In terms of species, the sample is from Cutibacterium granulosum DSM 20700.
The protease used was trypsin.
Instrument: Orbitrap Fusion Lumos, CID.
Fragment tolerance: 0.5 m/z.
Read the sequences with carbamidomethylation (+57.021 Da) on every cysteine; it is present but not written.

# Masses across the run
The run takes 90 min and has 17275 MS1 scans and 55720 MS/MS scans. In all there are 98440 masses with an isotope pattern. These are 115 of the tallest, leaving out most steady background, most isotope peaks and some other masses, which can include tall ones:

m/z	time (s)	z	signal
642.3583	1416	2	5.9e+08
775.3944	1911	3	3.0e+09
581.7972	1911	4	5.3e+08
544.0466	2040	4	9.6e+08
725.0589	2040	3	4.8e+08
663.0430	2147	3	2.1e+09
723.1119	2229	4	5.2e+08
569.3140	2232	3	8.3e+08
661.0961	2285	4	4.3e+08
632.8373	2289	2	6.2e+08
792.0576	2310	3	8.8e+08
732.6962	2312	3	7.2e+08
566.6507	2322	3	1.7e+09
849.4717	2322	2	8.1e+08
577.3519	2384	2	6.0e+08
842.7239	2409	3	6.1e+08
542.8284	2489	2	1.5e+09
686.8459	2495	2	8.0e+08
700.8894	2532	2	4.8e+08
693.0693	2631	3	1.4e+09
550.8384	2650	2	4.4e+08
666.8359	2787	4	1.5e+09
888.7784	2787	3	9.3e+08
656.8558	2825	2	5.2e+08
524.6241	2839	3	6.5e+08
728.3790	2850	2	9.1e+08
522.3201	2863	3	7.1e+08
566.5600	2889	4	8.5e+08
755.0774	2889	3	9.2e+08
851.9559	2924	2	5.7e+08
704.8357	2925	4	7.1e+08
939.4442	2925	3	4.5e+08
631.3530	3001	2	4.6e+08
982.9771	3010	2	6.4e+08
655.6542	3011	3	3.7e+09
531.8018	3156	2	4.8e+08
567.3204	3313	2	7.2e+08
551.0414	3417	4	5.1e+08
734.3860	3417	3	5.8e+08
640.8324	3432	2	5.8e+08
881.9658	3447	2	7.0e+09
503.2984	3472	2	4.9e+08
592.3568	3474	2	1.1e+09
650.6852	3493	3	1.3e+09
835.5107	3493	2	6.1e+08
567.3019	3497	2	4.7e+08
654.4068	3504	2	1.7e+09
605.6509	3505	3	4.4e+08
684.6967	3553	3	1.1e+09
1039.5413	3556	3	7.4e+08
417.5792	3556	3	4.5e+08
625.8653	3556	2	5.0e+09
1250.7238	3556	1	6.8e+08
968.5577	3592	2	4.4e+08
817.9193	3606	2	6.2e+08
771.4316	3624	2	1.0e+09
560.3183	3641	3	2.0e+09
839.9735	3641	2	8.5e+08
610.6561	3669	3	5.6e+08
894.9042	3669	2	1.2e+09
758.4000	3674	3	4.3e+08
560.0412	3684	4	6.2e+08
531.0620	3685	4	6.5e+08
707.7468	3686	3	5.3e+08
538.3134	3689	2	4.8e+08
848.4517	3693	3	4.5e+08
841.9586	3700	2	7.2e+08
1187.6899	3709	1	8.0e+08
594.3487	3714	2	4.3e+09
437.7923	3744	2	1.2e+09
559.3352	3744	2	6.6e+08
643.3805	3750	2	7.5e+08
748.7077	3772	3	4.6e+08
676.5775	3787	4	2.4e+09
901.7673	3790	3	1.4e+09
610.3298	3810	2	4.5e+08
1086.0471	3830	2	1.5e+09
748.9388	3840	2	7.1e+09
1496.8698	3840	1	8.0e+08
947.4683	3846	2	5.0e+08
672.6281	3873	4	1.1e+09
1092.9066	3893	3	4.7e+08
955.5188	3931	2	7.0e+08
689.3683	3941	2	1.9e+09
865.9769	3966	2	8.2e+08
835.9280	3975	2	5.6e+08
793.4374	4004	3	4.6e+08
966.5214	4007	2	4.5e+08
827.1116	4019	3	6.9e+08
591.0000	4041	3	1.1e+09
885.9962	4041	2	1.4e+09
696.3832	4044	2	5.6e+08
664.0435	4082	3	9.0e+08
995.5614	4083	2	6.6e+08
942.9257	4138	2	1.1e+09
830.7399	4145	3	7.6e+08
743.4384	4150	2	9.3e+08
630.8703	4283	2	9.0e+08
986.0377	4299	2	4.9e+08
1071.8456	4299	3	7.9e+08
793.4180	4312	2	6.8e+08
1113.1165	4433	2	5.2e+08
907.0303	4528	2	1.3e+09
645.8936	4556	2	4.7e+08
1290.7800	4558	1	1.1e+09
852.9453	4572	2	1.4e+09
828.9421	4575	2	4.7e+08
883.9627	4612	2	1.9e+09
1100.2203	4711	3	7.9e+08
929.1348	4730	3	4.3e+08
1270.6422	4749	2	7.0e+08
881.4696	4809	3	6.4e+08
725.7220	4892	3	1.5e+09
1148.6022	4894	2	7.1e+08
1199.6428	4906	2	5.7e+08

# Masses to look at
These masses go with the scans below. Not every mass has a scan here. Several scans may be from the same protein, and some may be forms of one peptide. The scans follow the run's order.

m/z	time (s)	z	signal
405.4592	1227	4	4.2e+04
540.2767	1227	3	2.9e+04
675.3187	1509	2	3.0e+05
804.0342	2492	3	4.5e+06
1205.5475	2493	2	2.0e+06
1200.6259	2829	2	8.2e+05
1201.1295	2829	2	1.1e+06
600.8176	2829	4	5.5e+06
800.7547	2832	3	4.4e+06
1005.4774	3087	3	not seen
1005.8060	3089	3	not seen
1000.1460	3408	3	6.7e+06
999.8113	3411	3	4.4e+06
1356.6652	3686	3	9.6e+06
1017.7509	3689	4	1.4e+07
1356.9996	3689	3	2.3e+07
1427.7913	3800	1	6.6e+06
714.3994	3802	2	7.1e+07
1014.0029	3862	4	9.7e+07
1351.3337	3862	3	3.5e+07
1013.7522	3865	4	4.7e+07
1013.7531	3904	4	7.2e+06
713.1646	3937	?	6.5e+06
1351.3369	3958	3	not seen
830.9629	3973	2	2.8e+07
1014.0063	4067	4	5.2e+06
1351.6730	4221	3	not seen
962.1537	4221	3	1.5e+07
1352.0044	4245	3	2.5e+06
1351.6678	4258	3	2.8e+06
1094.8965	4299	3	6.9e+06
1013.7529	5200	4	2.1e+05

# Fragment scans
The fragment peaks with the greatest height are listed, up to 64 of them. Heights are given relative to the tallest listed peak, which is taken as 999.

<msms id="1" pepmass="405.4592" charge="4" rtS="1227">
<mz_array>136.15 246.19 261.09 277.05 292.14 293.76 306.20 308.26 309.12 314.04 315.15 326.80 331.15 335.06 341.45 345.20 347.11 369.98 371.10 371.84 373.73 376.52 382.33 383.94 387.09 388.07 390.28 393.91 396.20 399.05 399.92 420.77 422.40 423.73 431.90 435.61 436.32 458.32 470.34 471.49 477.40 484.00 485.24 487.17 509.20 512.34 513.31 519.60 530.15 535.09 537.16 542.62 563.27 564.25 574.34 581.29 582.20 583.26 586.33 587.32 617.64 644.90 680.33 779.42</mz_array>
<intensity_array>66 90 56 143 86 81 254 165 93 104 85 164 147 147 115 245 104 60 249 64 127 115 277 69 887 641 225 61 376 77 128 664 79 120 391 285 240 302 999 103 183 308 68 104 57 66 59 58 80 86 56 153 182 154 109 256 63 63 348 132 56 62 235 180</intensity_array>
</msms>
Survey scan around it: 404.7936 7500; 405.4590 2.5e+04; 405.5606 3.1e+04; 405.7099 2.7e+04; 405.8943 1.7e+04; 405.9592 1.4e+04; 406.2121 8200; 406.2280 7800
Peak annotations: 136.15 imm Y; 331.15 b3 or y2; 347.11 y9^3+; 390.28 b7^2+ or a4; 420.77 y7^2+; 470.34 y8^2+; 484.00 y12^3+; 563.27 b5-H2O; 581.29 b5; 582.20 b5 isotope; 680.33 b6; 779.42 b7
Assignment: LGCSYVVVGHSERR
Confidence in the match: near certain
From: Triosephosphate isomerase (tpiA, U1GGV1)

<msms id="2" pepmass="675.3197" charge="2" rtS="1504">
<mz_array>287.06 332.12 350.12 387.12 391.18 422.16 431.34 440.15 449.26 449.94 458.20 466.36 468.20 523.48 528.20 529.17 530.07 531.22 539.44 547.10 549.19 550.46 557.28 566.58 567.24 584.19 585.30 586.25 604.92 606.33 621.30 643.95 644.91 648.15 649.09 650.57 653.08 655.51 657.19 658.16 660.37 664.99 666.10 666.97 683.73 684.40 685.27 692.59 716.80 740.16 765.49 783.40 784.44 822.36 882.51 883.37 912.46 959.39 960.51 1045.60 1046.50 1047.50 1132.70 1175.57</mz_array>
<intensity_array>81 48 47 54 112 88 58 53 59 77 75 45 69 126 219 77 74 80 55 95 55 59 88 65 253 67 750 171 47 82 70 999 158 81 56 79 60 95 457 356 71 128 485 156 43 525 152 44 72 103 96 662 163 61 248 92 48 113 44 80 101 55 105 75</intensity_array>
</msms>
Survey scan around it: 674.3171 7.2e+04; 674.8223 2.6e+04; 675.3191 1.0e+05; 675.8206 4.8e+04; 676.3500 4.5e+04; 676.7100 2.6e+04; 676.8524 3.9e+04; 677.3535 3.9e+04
Peak annotations: 287.06 b3-H2O; 391.18 y3; 440.15 a4; 468.20 b4; 523.48 y9^2+; 528.20 y4; 529.17 y4 isotope; 549.19 b5-H2O; 567.24 b5; 585.30 y5; 586.25 y5 isotope; 666.10 precursor-H2O^2+; 684.40 y6; 685.27 y6 isotope; 765.49 b7 or y7-H2O; 783.40 y7; 784.44 y7 isotope; 822.36 b8; 882.51 y8; 883.37 y8 isotope; 959.39 b9; 960.51 b9 isotope; 1045.60 y9; 1046.50 b10; 1047.50 b10 isotope; 1132.70 y10; 1175.57 b11
Assignment: GCSYVVVGHSER
Confidence in the match: near certain
From: Triosephosphate isomerase (tpiA, U1GGV1)

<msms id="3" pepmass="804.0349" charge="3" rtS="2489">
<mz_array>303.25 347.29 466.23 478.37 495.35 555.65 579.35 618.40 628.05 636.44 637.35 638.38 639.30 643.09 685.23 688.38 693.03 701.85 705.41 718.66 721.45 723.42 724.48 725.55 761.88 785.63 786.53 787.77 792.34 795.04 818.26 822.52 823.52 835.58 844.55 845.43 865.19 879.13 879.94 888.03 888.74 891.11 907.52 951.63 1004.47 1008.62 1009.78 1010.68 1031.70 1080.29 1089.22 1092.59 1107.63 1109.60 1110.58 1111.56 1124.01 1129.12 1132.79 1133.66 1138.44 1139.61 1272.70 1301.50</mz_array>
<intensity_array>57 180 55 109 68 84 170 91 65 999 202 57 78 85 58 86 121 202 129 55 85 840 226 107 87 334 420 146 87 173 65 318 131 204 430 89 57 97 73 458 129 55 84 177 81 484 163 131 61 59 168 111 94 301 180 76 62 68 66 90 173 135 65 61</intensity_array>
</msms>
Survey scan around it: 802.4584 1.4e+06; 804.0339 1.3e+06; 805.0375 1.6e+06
Peak annotations: 347.29 y3; 478.37 y4; 579.35 y5; 618.40 y6-H2O; 628.05 y12-H2O^2+; 636.44 y6; 637.35 y6 isotope; 693.03 b14-H2O^2+; 701.85 b14^2+; 705.41 y7-H2O; 721.45 b15-H2O^2+; 723.42 y7; 724.48 y7 isotope; 795.04 b16^2+; 822.52 y8; 823.52 y8 isotope; 835.58 b17-H2O^2+; 844.55 b17^2+; 879.13 b18-H2O^2+; 888.03 b18^2+; 907.52 b19-H2O^2+; 951.63 y9; 1008.62 y10; 1009.78 y10 isotope; 1089.22 b22^2+; 1092.59 y11-NH3; 1109.60 y11; 1110.58 y11 isotope; 1138.44 b12; 1139.61 b12 isotope; 1272.70 y12; 1301.50 b13
Assignment: GAQDISAHDDGAYTGEVSGTMLSK
Confidence in the match: near certain
From: Triosephosphate isomerase (tpiA, U1GGV1)

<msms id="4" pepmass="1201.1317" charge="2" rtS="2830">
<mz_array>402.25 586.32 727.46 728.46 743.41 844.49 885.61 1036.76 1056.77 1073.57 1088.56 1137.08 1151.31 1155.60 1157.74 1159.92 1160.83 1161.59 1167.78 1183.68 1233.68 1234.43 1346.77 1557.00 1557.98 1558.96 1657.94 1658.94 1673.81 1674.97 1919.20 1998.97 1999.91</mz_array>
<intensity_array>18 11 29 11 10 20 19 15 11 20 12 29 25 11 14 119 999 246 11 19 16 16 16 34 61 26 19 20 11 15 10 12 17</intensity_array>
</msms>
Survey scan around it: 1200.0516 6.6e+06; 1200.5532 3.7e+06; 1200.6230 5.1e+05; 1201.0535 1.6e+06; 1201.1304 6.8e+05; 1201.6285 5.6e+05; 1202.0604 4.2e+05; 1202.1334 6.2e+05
Peak annotations: 727.46 y6; 728.46 y6 isotope; 844.49 b8; 1073.57 y9; 1167.78 b11; 1557.00 y13; 1673.81 b15; 1998.97 b18; 1999.91 b18 isotope
Assignment: KIIEAGMTPIICCGEPLDVRK isolated at M+1
Confidence in the match: very likely
From: Triosephosphate isomerase (tpiA, U1GGV1)

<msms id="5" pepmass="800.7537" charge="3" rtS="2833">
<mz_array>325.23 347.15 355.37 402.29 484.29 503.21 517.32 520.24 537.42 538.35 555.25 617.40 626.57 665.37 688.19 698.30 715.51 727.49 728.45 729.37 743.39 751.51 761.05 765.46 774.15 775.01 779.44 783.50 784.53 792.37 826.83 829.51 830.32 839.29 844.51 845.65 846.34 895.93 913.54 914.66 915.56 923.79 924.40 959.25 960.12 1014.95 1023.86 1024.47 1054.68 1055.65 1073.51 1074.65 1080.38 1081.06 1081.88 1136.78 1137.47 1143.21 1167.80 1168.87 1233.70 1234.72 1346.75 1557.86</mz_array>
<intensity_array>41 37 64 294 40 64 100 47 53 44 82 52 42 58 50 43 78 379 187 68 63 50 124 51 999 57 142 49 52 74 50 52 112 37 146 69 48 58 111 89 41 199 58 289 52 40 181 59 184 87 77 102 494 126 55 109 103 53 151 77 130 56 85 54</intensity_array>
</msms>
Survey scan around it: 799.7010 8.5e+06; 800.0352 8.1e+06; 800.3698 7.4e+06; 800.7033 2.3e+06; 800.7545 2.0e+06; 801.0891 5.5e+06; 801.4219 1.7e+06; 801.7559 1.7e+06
Peak annotations: 355.37 b3; 402.29 y3; 484.29 b4; 517.32 y4; 555.25 b5; 617.40 y10^2+; 715.51 a7; 727.49 y6; 728.45 y6 isotope; 743.39 b7; 829.51 y14^2+; 844.51 b8; 845.65 b8 isotope; 913.54 y8; 923.79 y16^2+; 959.25 y17^2+; 1023.86 y18^2+; 1054.68 b10; 1055.65 b10 isotope; 1073.51 y9; 1080.38 y19^2+; 1136.78 y20^2+; 1167.80 b11; 1168.87 b11 isotope; 1233.70 y10; 1234.72 y10 isotope; 1346.75 y11
Assignment: KIIEAGMTPIICCGEPLDVRK
Confidence in the match: near certain
From: Triosephosphate isomerase (tpiA, U1GGV1)

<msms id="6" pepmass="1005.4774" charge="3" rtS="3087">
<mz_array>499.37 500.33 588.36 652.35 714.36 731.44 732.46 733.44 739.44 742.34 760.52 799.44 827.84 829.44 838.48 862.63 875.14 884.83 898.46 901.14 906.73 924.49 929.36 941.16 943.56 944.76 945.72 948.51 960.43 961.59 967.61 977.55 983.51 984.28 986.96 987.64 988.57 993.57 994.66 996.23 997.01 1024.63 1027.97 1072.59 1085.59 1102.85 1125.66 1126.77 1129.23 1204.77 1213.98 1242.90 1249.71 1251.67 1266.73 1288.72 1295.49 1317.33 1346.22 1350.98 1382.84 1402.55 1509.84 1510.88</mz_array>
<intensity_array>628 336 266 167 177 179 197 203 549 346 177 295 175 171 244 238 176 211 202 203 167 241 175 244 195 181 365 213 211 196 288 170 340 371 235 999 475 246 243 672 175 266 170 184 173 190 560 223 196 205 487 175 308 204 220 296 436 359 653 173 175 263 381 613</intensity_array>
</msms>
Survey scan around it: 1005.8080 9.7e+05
Peak annotations: 588.36 b5; 652.35 y6; 739.44 y7; 742.34 b14^2+; 799.44 b15^2+; 827.84 b16^2+; 838.48 y8; 967.61 y9; 1024.63 y10; 1027.97 y20^2+; 1072.59 b10; 1085.59 y21^2+; 1125.66 y11; 1126.77 y11 isotope; 1129.23 b22-H2O^2+; 1204.77 y24-H2O^2+; 1213.98 y24^2+; 1251.67 b25-H2O^2+; 1288.72 y12; 1295.49 y25^2+; 1402.55 y27^2+
Assignment: LPITYGAQDISAHDDGAYTGEVSGTM[Oxidation]LSK isolated at M+1
Confidence in the match: toss-up
Could also be: LPITYGAQ[Deamidated]DISAHDDGAYTGEVSGTM[Oxidation]LSK (long shot)
From: Triosephosphate isomerase (tpiA, U1GGV1)

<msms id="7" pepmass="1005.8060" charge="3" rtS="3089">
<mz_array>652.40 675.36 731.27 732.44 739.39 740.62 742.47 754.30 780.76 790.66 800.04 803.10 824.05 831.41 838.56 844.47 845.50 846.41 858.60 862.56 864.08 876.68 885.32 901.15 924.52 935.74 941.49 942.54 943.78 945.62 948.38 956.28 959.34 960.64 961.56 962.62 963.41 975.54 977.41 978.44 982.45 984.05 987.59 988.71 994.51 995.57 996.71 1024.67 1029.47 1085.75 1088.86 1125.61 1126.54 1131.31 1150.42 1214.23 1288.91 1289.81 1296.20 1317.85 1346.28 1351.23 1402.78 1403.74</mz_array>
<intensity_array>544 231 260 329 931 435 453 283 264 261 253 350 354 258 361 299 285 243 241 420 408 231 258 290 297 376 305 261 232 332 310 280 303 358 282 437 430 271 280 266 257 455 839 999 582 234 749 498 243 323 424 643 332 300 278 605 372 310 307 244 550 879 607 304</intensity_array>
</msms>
Peak annotations: 652.40 y6; 739.39 y7; 742.47 b14^2+; 800.04 b15^2+; 824.05 y16^2+; 838.56 y8; 864.08 b17^2+; 935.74 y27^3+; 945.62 b18^2+; 960.64 b9; 961.56 b9 isotope; 1024.67 y10 or b20^2+; 1085.75 y21^2+; 1125.61 y11; 1126.54 y11 isotope; 1150.42 y22^2+; 1214.23 y24^2+; 1288.91 y12; 1289.81 y12 isotope; 1346.28 y26^2+; 1402.78 y27^2+
Assignment: LPITYGAQ[Deamidated]DISAHDDGAYTGEVSGTM[Oxidation]LSK isolated at M+1
Confidence in the match: very likely
From: Triosephosphate isomerase (tpiA, U1GGV1)

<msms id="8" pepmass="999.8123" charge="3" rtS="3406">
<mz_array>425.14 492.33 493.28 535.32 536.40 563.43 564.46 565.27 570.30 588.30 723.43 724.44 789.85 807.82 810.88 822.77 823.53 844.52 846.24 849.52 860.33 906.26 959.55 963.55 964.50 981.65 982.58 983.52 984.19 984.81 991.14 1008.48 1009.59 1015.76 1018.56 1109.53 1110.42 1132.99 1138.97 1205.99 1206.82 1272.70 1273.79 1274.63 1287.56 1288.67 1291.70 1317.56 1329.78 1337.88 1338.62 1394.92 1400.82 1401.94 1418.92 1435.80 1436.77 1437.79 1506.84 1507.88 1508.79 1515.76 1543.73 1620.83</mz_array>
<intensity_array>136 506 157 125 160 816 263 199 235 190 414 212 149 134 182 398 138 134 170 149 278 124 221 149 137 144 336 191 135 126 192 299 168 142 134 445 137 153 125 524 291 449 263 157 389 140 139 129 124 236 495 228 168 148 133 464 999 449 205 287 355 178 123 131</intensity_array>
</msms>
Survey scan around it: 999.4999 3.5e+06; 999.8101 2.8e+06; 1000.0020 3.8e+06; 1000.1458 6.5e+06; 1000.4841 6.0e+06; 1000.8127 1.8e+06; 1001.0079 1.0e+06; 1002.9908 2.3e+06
Relative to scan 3, this peptide measures about 587.33 Da heavier. Shared peaks include scan 3's y7, y8, y10, y11 and y12.
Peak annotations: 425.14 b4; 570.30 b5-H2O; 588.30 b5; 723.43 y7; 724.44 y7 isotope; 822.77 y8; 844.52 b8; 959.55 b9; 963.55 y19^2+; 1008.48 y10; 1009.59 y10 isotope; 1109.53 y11; 1110.42 y11 isotope; 1205.99 y24^2+; 1272.70 y12; 1273.79 y12 isotope; 1287.56 y25^2+; 1337.88 y26^2+; 1400.82 y14; 1401.94 y14 isotope; 1515.76 y15
Assignment: LPITYGAQDISAHDDGAYTGEVSGTMLSK
Confidence in the match: very likely
From: Triosephosphate isomerase (tpiA, U1GGV1)

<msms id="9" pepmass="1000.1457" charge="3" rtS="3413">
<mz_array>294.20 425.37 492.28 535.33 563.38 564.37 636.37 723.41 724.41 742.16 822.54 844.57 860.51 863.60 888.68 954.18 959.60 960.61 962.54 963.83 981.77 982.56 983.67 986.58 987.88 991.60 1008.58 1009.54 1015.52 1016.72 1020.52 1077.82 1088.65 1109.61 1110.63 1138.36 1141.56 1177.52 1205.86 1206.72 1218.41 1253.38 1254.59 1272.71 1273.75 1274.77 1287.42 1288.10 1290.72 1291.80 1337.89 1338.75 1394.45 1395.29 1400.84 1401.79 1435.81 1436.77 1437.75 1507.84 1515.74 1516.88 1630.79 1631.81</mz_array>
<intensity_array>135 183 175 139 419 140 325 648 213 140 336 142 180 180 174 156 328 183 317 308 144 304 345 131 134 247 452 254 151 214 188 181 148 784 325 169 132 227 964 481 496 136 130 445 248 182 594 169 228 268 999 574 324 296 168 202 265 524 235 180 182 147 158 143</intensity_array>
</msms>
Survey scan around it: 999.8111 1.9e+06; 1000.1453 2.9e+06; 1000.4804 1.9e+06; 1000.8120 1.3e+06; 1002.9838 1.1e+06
Peak annotations: 425.37 b4; 636.37 y6; 723.41 y7; 724.41 y7 isotope; 742.16 b14^2+; 822.54 y8; 844.57 b8; 863.60 b17^2+; 959.60 b9; 960.61 b9 isotope; 962.54 y28^3+; 963.83 y19^2+; 986.58 b19-H2O^2+; 991.60 y10-NH3; 1008.58 y10; 1009.54 y10 isotope; 1077.82 y21^2+; 1088.65 b21^2+; 1109.61 y11; 1110.63 y11 isotope; 1138.36 b22^2+; 1141.56 y22^2+ or b11-H2O; 1177.52 y23^2+; 1205.86 y24^2+; 1272.71 y12; 1273.75 y12 isotope; 1287.42 y25^2+; 1337.89 y26^2+; 1394.45 y27^2+; 1400.84 y14; 1515.74 y15; 1516.88 y15 isotope; 1630.79 y16; 1631.81 y16 isotope
Assignment: LPITYGAQDISAHDDGAYTGEVSGTMLSK isolated at M+1
Confidence in the match: near certain
From: Triosephosphate isomerase (tpiA, U1GGV1)

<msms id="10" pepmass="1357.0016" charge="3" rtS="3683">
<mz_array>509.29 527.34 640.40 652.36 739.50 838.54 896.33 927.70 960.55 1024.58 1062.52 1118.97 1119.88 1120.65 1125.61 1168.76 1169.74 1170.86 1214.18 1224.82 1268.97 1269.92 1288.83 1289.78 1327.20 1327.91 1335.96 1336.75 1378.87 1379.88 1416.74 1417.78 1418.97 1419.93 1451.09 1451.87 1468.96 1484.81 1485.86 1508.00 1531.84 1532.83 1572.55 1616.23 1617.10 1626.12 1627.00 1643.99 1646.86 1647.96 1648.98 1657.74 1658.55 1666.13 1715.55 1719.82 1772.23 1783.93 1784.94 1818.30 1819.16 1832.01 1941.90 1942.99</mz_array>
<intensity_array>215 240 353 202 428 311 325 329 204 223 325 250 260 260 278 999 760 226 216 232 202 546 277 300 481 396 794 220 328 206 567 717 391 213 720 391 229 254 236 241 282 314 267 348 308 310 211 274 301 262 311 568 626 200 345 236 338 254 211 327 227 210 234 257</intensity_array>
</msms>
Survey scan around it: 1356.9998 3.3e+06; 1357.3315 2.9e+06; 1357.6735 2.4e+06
Peak annotations: 509.29 b5-H2O; 527.34 b5; 640.40 b6; 652.36 y6; 739.50 y7; 838.54 y8; 1024.58 y10; 1125.61 y11; 1168.76 b11; 1169.74 b11 isotope; 1214.18 y24^2+; 1269.92 b24^2+; 1327.20 b25^2+; 1378.87 b13; 1379.88 b13 isotope; 1416.74 y14; 1451.09 y28^2+; 1508.00 y29^2+; 1531.84 y15; 1532.83 y15 isotope; 1616.23 b31^2+; 1646.86 y16; 1647.96 y16 isotope; 1657.74 y32^2+; 1666.13 b32^2+; 1715.55 y33^2+; 1772.23 y34^2+; 1783.93 y17; 1784.94 y17 isotope; 1941.90 y19; 1942.99 y19 isotope
Assignment: SVQVLIDGDKLPITYGAQ[Deamidated]DISAHDDGAYTGEVSGTM[Oxidation]LSK
Confidence in the match: likely
From: Triosephosphate isomerase (tpiA, U1GGV1), if the peptide is right

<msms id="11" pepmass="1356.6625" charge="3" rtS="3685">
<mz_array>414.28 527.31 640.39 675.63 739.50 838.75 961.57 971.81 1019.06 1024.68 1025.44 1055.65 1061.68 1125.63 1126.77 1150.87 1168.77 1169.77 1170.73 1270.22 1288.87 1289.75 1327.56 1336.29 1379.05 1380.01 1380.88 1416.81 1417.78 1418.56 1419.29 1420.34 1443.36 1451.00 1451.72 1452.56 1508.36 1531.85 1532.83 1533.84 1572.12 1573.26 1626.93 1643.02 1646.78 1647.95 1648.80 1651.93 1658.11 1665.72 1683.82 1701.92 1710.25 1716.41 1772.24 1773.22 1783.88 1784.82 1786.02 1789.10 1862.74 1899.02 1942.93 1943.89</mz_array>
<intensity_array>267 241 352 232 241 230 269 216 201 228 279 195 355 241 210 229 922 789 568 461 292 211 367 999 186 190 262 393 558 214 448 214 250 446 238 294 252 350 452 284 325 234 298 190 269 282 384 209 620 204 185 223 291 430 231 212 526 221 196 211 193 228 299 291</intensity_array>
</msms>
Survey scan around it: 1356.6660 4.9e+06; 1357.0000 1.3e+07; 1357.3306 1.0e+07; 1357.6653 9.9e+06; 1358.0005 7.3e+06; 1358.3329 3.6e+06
Peak annotations: 414.28 b4; 527.31 b5; 640.39 b6; 739.50 y7; 971.81 y19^2+; 1019.06 y20-H2O^2+; 1024.68 y10; 1055.65 b10; 1125.63 y11; 1126.77 y11 isotope; 1168.77 b11; 1169.77 b11 isotope; 1288.87 y12 or y37-H2O^3+; 1379.05 b13; 1380.01 b13 isotope; 1416.81 y14; 1451.00 y28^2+; 1531.85 y15; 1643.02 b15; 1646.78 y16; 1647.95 y16 isotope; 1665.72 b32^2+; 1783.88 y17; 1784.82 y17 isotope; 1899.02 b18
Assignment: SVQVLIDGDKLPITYGAQDISAHDDGAYTGEVSGTM[Oxidation]LSK
Confidence in the match: very likely
From: Triosephosphate isomerase (tpiA, U1GGV1)

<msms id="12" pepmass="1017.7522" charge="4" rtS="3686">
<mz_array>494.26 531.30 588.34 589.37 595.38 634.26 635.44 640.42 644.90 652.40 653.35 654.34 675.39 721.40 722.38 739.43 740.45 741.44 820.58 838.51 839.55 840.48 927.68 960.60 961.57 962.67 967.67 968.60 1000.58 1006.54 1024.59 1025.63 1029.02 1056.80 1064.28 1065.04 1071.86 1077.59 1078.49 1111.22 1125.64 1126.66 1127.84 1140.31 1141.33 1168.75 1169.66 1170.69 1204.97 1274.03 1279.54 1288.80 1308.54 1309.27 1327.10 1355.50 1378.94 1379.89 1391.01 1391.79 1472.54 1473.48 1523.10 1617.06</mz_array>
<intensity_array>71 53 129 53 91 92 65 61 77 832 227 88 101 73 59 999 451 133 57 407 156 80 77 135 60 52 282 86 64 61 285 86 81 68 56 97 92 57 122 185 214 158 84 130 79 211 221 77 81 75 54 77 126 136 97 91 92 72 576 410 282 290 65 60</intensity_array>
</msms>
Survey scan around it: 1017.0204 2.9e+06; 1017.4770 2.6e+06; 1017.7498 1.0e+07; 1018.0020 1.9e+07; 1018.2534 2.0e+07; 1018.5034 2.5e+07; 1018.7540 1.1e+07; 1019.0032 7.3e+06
The same neutral mass as scan 11, in a different charge state and at about the same time. Shared peaks include that scan's b6, b11, b13, y7, y10 and y11.
Peak annotations: 494.26 y4; 595.38 y5; 640.42 b6; 644.90 y12^2+; 652.40 y6; 653.35 y6 isotope; 721.40 y7-H2O; 739.43 y7; 740.45 y7 isotope; 820.58 y8-H2O; 838.51 y8; 839.55 y8 isotope; 967.67 y9 or y28^3+; 1006.54 y10-H2O; 1024.59 y10; 1025.63 y10 isotope; 1064.28 b20^2+; 1125.64 y11; 1126.66 y11 isotope; 1168.75 b11; 1355.50 b26^2+; 1378.94 b13; 1379.89 b13 isotope; 1391.01 b27^2+; 1472.54 b28^2+; 1523.10 b29^2+
Assignment: SVQVLIDGDKLPITYGAQDISAHDDGAYTGEVSGTM[Oxidation]LSK
Confidence in the match: very likely
From: Triosephosphate isomerase (tpiA, U1GGV1)

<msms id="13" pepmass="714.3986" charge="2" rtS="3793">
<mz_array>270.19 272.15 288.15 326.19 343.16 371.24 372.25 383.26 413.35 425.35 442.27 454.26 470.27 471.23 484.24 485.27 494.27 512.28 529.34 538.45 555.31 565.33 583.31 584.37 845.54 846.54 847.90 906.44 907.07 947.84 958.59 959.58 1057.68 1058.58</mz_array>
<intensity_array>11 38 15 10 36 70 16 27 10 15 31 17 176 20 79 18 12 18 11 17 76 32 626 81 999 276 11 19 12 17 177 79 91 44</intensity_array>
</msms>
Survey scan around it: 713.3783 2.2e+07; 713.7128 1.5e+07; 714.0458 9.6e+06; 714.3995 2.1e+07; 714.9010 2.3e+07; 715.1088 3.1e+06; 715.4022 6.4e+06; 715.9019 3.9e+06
Peak annotations: 272.15 b3; 343.16 a4; 371.24 b4; 372.25 b4 isotope; 442.27 a5; 470.27 b5; 471.23 b5 isotope; 555.31 a6; 565.33 b6-H2O; 583.31 b6; 584.37 b6 isotope; 845.54 y7; 846.54 y7 isotope; 958.59 y8; 959.58 y8 isotope; 1057.68 y9; 1058.58 y9 isotope
Assignment: AEAVVIPPFTDIR
Confidence in the match: very likely
From: Triosephosphate isomerase (tpiA, U1GGV1)

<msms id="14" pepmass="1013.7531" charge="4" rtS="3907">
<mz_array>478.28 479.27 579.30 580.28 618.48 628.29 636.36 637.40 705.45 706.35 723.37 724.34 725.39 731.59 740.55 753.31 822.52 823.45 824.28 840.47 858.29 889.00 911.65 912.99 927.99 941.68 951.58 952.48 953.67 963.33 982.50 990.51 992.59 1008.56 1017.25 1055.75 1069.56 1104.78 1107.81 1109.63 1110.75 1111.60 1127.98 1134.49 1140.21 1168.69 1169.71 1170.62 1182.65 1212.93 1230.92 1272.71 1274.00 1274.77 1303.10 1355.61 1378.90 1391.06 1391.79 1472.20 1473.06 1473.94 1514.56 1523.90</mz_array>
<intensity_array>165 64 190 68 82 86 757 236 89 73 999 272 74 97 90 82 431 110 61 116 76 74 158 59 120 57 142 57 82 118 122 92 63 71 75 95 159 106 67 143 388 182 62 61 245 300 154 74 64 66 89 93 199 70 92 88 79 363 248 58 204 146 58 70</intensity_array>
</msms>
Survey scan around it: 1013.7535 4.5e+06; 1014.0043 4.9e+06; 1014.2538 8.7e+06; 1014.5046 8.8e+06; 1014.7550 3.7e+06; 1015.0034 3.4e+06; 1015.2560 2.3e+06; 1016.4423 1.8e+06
Compared with scan 11, the neutral mass is about 15.98 Da lighter. The peaks in common include scan 11's b11 and b13. Moved by the same mass, divided by the ion's charge: scan 11's y7 to 723.37, y10 to 1008.56, y11 to 1109.63, y19^2+ to 963.33.
Peak annotations: 478.28 y4; 479.27 y4 isotope; 579.30 y5; 580.28 y5 isotope; 636.36 y6; 637.40 y6 isotope; 705.45 y7-H2O; 723.37 y7; 724.34 y7 isotope; 740.55 b14^2+; 822.52 y8; 823.45 y8 isotope; 951.58 y9; 952.48 y9 isotope; 963.33 y19^2+; 990.51 y10-H2O; 1008.56 y10; 1107.81 b21^2+; 1109.63 y11; 1110.75 b32^3+; 1168.69 b11; 1169.71 b11 isotope; 1272.71 y12; 1355.61 b26^2+; 1378.90 b13; 1391.06 b27^2+; 1472.20 b28^2+
Assignment: SVQVLIDGDKLPITYGAQDISAHDDGAYTGEVSGTMLSK
Confidence in the match: very likely
From: Triosephosphate isomerase (tpiA, U1GGV1)

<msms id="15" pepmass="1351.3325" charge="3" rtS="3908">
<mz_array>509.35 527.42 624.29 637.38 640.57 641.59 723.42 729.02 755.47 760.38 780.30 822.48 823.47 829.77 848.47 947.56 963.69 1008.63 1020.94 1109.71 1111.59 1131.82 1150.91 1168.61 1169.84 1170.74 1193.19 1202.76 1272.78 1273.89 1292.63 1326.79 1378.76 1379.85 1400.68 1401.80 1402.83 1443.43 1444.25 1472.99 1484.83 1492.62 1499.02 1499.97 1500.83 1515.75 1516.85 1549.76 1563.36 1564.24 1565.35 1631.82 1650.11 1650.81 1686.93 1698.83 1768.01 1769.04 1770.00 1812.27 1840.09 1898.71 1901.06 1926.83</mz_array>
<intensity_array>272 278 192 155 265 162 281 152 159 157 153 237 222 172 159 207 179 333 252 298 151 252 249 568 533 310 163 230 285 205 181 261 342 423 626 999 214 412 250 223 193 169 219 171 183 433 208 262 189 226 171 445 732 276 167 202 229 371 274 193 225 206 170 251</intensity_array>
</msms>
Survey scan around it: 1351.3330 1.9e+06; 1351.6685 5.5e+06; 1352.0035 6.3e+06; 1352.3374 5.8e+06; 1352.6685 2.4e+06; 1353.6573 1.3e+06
The same neutral mass as scan 14, at another charge and at about the same time. Shared peaks include that scan's b11, b13, y7, y8, y10, y11, y12 and y19^2+.
Peak annotations: 509.35 b5-H2O; 527.42 b5; 640.57 b6; 723.42 y7; 755.47 b7; 822.48 y8; 963.69 y19^2+; 1008.63 y10; 1109.71 y11; 1168.61 b11; 1202.76 b23-H2O^2+; 1272.78 y12; 1273.89 y12 isotope; 1326.79 b25^2+ or y13-NH3; 1378.76 b13; 1400.68 y14; 1515.75 y15; 1516.85 y15 isotope; 1563.36 y30^2+; 1768.01 y17; 1901.06 b37-H2O^2+
Assignment: SVQVLIDGDKLPITYGAQDISAHDDGAYTGEVSGTMLSK
Confidence in the match: very likely
From: Triosephosphate isomerase (tpiA, U1GGV1)

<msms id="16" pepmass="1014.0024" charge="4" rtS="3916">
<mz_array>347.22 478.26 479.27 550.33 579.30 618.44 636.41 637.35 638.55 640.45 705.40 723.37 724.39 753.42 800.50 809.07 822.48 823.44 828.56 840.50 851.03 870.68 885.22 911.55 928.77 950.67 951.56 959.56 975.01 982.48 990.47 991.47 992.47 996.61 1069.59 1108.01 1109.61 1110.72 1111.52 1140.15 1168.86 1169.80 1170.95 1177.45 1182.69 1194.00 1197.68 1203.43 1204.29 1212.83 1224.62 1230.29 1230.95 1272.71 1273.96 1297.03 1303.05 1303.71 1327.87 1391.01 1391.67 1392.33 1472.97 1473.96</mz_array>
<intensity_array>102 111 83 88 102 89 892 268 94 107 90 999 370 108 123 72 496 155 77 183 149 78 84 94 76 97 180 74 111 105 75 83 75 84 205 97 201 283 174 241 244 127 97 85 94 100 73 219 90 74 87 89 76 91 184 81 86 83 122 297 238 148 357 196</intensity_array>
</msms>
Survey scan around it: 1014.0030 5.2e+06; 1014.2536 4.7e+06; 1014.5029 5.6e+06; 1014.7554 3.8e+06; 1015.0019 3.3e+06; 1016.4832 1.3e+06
Peak annotations: 347.22 y3; 478.26 y4; 579.30 y5; 636.41 y6; 637.35 y6 isotope; 640.45 b6; 705.40 y7-H2O; 723.37 y7; 724.39 y7 isotope; 822.48 y8; 823.44 y8 isotope; 951.56 y9; 990.47 y10-H2O; 1109.61 y11; 1168.86 b11 or y23-NH3^2+; 1177.45 y23^2+; 1272.71 y12; 1273.96 b37^3+; 1391.01 b27^2+
Assignment: SVQVLIDGDKLPITYGAQDISAHDDGAYTGEVSGTMLSK isolated at M+1
Confidence in the match: toss-up
Could also be: SVQVLIDGDKLPITYGAQ[Deamidated]DISAHDDGAYTGEVSGTMLSK (long shot); SVQ[Deamidated]VLIDGDKLPITYGAQDISAHDDGAYTGEVSGTMLSK (long shot)
From: Triosephosphate isomerase (tpiA, U1GGV1), if the peptide is right

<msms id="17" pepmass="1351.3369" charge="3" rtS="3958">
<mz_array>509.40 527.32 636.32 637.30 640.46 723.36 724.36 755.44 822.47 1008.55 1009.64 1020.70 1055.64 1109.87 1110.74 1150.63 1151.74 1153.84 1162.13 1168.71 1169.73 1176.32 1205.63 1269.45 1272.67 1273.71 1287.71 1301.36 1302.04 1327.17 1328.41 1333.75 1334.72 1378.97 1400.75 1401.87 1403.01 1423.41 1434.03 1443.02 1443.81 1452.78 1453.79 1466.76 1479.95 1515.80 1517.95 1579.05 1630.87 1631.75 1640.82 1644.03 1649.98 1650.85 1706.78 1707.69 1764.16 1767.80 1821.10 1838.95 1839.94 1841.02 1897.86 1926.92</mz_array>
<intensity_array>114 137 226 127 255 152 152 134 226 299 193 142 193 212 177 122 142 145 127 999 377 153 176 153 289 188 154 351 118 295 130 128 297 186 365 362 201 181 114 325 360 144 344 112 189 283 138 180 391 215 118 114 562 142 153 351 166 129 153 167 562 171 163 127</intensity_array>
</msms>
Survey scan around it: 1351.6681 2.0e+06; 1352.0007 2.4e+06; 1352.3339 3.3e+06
Same neutral mass as scan 14, in a different charge state. Recurring here: scan 14's b11, b13, y6, y7, y8, y10 and y12.
Peak annotations: 509.40 b5-H2O; 527.32 b5; 636.32 y6; 640.46 b6; 723.36 y7; 755.44 b7; 822.47 y8; 1008.55 y10; 1009.64 y10 isotope; 1055.64 b10; 1150.63 b11-H2O; 1151.74 b11-NH3; 1168.71 b11; 1169.73 b11 isotope; 1205.63 y24^2+; 1269.45 b24^2+; 1272.67 y12; 1273.71 y12 isotope; 1378.97 b13; 1400.75 y14; 1401.87 y14 isotope; 1443.02 y28^2+; 1479.95 b14; 1515.80 y15; 1630.87 y16; 1631.75 y16 isotope; 1706.78 y33^2+; 1767.80 y17; 1838.95 y18
Assignment: SVQVLIDGDKLPITYGAQDISAHDDGAYTGEVSGTMLSK
Confidence in the match: near certain
From: Triosephosphate isomerase (tpiA, U1GGV1)

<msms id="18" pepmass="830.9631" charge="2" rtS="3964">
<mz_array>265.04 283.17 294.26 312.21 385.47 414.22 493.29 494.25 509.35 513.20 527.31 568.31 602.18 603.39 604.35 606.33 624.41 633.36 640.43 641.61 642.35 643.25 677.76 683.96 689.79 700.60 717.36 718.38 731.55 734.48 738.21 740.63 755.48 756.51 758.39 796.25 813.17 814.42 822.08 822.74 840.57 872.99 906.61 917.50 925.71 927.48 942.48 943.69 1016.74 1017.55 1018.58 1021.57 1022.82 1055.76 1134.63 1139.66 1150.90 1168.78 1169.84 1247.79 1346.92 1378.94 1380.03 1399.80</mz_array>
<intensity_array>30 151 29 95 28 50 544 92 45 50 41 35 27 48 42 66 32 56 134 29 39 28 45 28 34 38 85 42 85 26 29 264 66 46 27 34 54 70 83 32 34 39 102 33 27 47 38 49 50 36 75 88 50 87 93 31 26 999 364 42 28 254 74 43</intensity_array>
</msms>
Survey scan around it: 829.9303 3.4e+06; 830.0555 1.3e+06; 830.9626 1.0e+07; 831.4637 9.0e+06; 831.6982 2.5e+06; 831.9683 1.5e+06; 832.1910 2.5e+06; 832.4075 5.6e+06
Compared with scan 15, this peptide measures about 2391.06 Da lighter. Shared peaks include that scan's b5, b6, b7, b11 and b13.
Peak annotations: 283.17 y2; 414.22 b4; 493.29 y4; 494.25 y4 isotope; 509.35 b5-H2O; 527.31 b5; 606.33 y5; 640.43 b6; 641.61 b6 isotope; 731.55 b14-H2O^2+; 734.48 y6; 740.63 b14^2+; 755.48 b7; 822.08 precursor-H2O^2+; 906.61 y8; 927.48 b9; 1021.57 y9; 1055.76 b10; 1134.63 y10; 1168.78 b11; 1169.84 b11 isotope; 1346.92 y12; 1378.94 b13; 1380.03 b13 isotope
Assignment: SVQVLIDGDKLPITY
Confidence in the match: near certain
From: Triosephosphate isomerase (tpiA, U1GGV1)

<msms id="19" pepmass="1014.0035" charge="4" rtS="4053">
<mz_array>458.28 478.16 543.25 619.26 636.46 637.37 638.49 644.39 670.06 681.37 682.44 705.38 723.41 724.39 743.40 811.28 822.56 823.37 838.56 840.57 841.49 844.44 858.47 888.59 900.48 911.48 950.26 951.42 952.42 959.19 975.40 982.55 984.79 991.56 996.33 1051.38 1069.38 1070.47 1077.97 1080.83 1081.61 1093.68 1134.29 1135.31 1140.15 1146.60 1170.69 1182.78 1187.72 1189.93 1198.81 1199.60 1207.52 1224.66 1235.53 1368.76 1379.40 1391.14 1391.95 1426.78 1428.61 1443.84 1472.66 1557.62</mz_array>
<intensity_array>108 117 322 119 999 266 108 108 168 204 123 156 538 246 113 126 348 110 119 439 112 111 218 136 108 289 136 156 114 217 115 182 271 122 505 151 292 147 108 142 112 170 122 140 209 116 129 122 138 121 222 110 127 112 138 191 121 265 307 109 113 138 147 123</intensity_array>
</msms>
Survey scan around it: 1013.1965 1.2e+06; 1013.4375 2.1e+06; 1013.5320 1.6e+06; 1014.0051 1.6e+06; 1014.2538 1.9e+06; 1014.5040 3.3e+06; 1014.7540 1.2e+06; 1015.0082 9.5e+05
Peak annotations: 478.16 y4; 636.46 y6; 637.37 y6 isotope; 705.38 y7-H2O; 723.41 y7; 724.39 y7 isotope; 822.56 y8; 823.37 y8 isotope; 950.26 b18^2+; 951.42 y9; 952.42 y9 isotope; 991.56 y10-NH3; 1077.97 y21^2+ or b31^3+; 1391.14 b27^2+; 1472.66 b28^2+
Assignment: SVQVLIDGDKLPITYGAQDISAHDDGAYTGEVSGTMLSK isolated at M+1
Confidence in the match: likely
Could also be: SVQ[Deamidated]VLIDGDKLPITYGAQDISAHDDGAYTGEVSGTMLSK (long shot); SVQVLIDGDKLPITYGAQ[Deamidated]DISAHDDGAYTGEVSGTMLSK (long shot)
From: Triosephosphate isomerase (tpiA, U1GGV1)

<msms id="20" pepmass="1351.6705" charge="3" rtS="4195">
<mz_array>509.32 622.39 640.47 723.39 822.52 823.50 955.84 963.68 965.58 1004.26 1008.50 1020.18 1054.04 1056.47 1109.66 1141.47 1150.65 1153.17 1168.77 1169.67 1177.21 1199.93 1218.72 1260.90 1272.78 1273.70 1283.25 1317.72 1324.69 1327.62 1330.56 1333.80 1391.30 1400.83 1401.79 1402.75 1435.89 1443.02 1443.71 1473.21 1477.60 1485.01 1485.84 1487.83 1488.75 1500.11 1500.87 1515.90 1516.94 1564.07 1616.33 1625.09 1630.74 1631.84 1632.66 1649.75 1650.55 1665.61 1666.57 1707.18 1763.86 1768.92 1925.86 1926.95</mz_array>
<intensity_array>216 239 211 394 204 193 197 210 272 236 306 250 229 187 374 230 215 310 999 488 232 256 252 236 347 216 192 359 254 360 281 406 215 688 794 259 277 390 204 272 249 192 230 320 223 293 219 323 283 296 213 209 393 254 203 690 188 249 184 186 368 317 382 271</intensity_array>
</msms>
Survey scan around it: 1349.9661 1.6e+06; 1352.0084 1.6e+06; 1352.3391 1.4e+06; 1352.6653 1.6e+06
Peak annotations: 509.32 b5-H2O; 622.39 b6-H2O; 640.47 b6; 723.39 y7; 822.52 y8; 963.68 y19^2+; 1008.50 y10 or b19^2+; 1020.18 y20^2+; 1109.66 y11; 1150.65 b11-H2O; 1168.77 b11; 1169.67 b11 isotope; 1260.90 b24-H2O^2+; 1272.78 y12; 1273.70 y12 isotope; 1327.62 b25^2+; 1391.30 b27^2+; 1400.83 y14; 1443.02 y28^2+; 1473.21 b28^2+; 1500.11 y29^2+; 1515.90 y15; 1516.94 y15 isotope; 1564.07 y30^2+; 1616.33 b31^2+; 1625.09 b15-H2O; 1630.74 y16; 1631.84 y16 isotope; 1649.75 y32^2+; 1763.86 y34^2+; 1925.86 y19; 1926.95 y19 isotope
Assignment: SVQVLIDGDKLPITYGAQ[Deamidated]DISAHDDGAYTGEVSGTMLSK
Confidence in the match: toss-up
From: Triosephosphate isomerase (tpiA, U1GGV1), if the peptide is right

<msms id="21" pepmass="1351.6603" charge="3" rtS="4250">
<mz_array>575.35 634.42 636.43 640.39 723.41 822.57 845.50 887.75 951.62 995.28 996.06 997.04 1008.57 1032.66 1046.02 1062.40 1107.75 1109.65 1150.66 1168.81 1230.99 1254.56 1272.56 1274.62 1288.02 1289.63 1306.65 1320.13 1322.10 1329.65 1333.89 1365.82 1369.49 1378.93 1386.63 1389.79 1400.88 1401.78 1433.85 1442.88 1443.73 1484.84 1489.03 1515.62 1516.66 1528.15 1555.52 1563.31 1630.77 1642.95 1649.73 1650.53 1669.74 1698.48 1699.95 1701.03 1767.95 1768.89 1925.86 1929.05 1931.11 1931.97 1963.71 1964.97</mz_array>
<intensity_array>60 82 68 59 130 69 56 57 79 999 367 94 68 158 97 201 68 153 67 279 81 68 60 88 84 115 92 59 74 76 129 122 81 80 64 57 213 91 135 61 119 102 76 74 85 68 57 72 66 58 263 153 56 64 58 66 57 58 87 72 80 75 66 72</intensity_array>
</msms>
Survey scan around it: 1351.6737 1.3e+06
Against scan 17, this peptide measures about 0.97 Da heavier. The peaks in common include that scan's y7, y8, y10, y12, y14, y15, y16 and y17.
Peak annotations: 636.43 y6; 640.39 b6; 723.41 y7; 822.57 y8; 951.62 y9; 1008.57 y10; 1109.65 y11; 1150.66 b11-H2O; 1168.81 b11; 1272.56 y12; 1288.02 y25^2+; 1378.93 b13; 1400.88 y14; 1401.78 y14 isotope; 1515.62 y15; 1516.66 y15 isotope; 1630.77 y16; 1642.95 b15; 1649.73 y32^2+; 1698.48 y33-H2O^2+; 1699.95 b16; 1767.95 y17; 1768.89 y17 isotope; 1925.86 y19
Assignment: SVQVLIDGDKLPITYGAQ[Deamidated]DISAHDDGAYTGEVSGTMLSK
Confidence in the match: toss-up
Could also be: SVQVLIDGDKLPITYGAQDISAHDDGAYTGEVSGTMLSK isolated at M+1 (long shot)
From: Triosephosphate isomerase (tpiA, U1GGV1)

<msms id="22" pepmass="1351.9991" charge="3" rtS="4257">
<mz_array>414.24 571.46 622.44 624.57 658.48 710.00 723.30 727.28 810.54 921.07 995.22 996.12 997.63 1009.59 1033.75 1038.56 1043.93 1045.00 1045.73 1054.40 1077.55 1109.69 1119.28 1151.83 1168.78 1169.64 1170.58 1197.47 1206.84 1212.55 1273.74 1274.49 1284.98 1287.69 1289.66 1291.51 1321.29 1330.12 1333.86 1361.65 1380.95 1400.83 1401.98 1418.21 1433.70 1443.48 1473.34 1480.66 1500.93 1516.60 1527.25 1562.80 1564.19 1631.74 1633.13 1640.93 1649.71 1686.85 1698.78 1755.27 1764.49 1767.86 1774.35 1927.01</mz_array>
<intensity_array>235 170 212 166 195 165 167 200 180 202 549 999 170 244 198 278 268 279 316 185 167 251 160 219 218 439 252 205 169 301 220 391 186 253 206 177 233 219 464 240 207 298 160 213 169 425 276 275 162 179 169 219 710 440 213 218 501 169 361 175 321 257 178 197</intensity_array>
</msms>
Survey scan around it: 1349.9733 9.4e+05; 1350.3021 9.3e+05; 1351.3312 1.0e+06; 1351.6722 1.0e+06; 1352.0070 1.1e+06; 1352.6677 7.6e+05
Peak annotations: 414.24 b4; 622.44 b6-H2O; 723.30 y7; 1038.56 b10-NH3; 1077.55 y21^2+; 1109.69 y11; 1151.83 b11-NH3; 1168.78 b11; 1212.55 b23^2+; 1287.69 y25^2+; 1400.83 y14; 1401.98 y14 isotope; 1443.48 y28^2+; 1564.19 y30^2+; 1640.93 y32-H2O^2+; 1649.71 y32^2+; 1767.86 y17
Assignment: SVQVLIDGDKLPITYGAQ[Deamidated]DISAHDDGAYTGEVSGTMLSK isolated at M+1
Confidence in the match: likely
Could also be: SVQ[Deamidated]VLIDGDKLPITYGAQ[Deamidated]DISAHDDGAYTGEVSGTMLSK (long shot)
From: Triosephosphate isomerase (tpiA, U1GGV1), if the peptide is right

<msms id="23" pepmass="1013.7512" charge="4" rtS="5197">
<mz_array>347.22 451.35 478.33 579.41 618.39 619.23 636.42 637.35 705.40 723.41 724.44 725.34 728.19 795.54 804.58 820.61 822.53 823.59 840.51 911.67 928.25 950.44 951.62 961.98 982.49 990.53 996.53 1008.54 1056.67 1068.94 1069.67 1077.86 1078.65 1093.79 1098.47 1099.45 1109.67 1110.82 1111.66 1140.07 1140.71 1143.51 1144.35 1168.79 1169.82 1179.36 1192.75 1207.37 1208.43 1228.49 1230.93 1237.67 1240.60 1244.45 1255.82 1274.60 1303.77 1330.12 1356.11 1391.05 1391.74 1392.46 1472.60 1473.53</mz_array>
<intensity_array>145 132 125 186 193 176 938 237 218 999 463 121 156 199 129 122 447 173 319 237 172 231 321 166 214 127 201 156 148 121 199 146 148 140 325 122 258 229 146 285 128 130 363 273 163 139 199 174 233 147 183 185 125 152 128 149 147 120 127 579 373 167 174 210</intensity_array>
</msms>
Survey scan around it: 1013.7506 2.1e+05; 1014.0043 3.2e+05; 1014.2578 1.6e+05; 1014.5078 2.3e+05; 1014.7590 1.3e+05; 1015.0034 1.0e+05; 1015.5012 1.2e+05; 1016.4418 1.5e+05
Same neutral mass as scan 15, at another charge, but 21 min later. The peaks in common include scan 15's b11, y7, y8, y10 and y11.
Peak annotations: 347.22 y3; 478.33 y4; 579.41 y5; 618.39 y6-H2O; 636.42 y6; 637.35 y6 isotope; 705.40 y7-H2O; 723.41 y7; 724.44 y7 isotope; 795.54 b8-NH3; 822.53 y8; 823.59 y8 isotope; 951.62 y9; 1008.54 y10; 1077.86 y21^2+ or b31^3+; 1109.67 y11; 1110.82 y11 isotope; 1140.71 a11; 1143.51 b22^2+; 1168.79 b11; 1169.82 b11 isotope; 1391.05 b27^2+; 1472.60 b28^2+
Assignment: SVQVLIDGDKLPITYGAQDISAHDDGAYTGEVSGTMLSK
Confidence in the match: very likely
From: Triosephosphate isomerase (tpiA, U1GGV1)

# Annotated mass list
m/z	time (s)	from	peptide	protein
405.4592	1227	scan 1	LGCSYVVVGHSERR	tpiA
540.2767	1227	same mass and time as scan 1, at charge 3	LGCSYVVVGHSERR	tpiA
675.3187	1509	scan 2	GCSYVVVGHSER	tpiA
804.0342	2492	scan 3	GAQDISAHDDGAYTGEVSGTMLSK	tpiA
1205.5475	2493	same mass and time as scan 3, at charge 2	GAQDISAHDDGAYTGEVSGTMLSK	tpiA
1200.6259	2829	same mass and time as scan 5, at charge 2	KIIEAGMTPIICCGEPLDVRK	tpiA
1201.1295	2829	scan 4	KIIEAGMTPIICCGEPLDVRK isolated at M+1	tpiA
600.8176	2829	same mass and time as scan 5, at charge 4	KIIEAGMTPIICCGEPLDVRK	tpiA
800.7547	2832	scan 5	KIIEAGMTPIICCGEPLDVRK	tpiA
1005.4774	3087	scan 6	LPITYGAQDISAHDDGAYTGEVSGTM[Oxidation]LSK isolated at M+1 (uncertain)	tpiA
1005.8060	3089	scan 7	LPITYGAQ[Deamidated]DISAHDDGAYTGEVSGTM[Oxidation]LSK isolated at M+1	tpiA
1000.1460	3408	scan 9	LPITYGAQDISAHDDGAYTGEVSGTMLSK isolated at M+1	tpiA
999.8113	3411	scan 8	LPITYGAQDISAHDDGAYTGEVSGTMLSK	tpiA
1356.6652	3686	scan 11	SVQVLIDGDKLPITYGAQDISAHDDGAYTGEVSGTM[Oxidation]LSK	tpiA
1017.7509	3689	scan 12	SVQVLIDGDKLPITYGAQDISAHDDGAYTGEVSGTM[Oxidation]LSK	tpiA
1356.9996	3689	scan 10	SVQVLIDGDKLPITYGAQ[Deamidated]DISAHDDGAYTGEVSGTM[Oxidation]LSK (uncertain)	tpiA, if the peptide is right
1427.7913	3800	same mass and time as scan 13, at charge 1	AEAVVIPPFTDIR	tpiA
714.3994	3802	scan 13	AEAVVIPPFTDIR	tpiA
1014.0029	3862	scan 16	SVQVLIDGDKLPITYGAQDISAHDDGAYTGEVSGTMLSK isolated at M+1 (only a guess)	tpiA, if the peptide is right
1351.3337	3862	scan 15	SVQVLIDGDKLPITYGAQDISAHDDGAYTGEVSGTMLSK	tpiA
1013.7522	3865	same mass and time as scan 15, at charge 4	SVQVLIDGDKLPITYGAQDISAHDDGAYTGEVSGTMLSK	tpiA
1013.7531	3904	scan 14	SVQVLIDGDKLPITYGAQDISAHDDGAYTGEVSGTMLSK	tpiA
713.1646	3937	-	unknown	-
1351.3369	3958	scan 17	SVQVLIDGDKLPITYGAQDISAHDDGAYTGEVSGTMLSK	tpiA
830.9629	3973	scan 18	SVQVLIDGDKLPITY	tpiA
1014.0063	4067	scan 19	SVQVLIDGDKLPITYGAQDISAHDDGAYTGEVSGTMLSK isolated at M+1 (modification uncertain)	tpiA
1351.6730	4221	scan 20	SVQVLIDGDKLPITYGAQ[Deamidated]DISAHDDGAYTGEVSGTMLSK (only a guess)	tpiA, if the peptide is right
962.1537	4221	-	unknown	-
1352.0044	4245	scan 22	SVQVLIDGDKLPITYGAQ[Deamidated]DISAHDDGAYTGEVSGTMLSK isolated at M+1 (uncertain)	tpiA, if the peptide is right
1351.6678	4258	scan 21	SVQVLIDGDKLPITYGAQ[Deamidated]DISAHDDGAYTGEVSGTMLSK (uncertain)	tpiA
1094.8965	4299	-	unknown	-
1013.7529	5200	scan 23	SVQVLIDGDKLPITYGAQDISAHDDGAYTGEVSGTMLSK	tpiA

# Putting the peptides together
- Scans 1, 2, 3, 4, 5, 6, 7, 8, 9, 11, 12, 13, 14, 15, 17, 18, 19, 21 and 23: 8 peptides of Triosephosphate isomerase (tpiA, U1GGV1). These scans cover residues 41-106 and 122-142 of its 259 residues. Scans 10, 16, 20 and 22 may belong here too.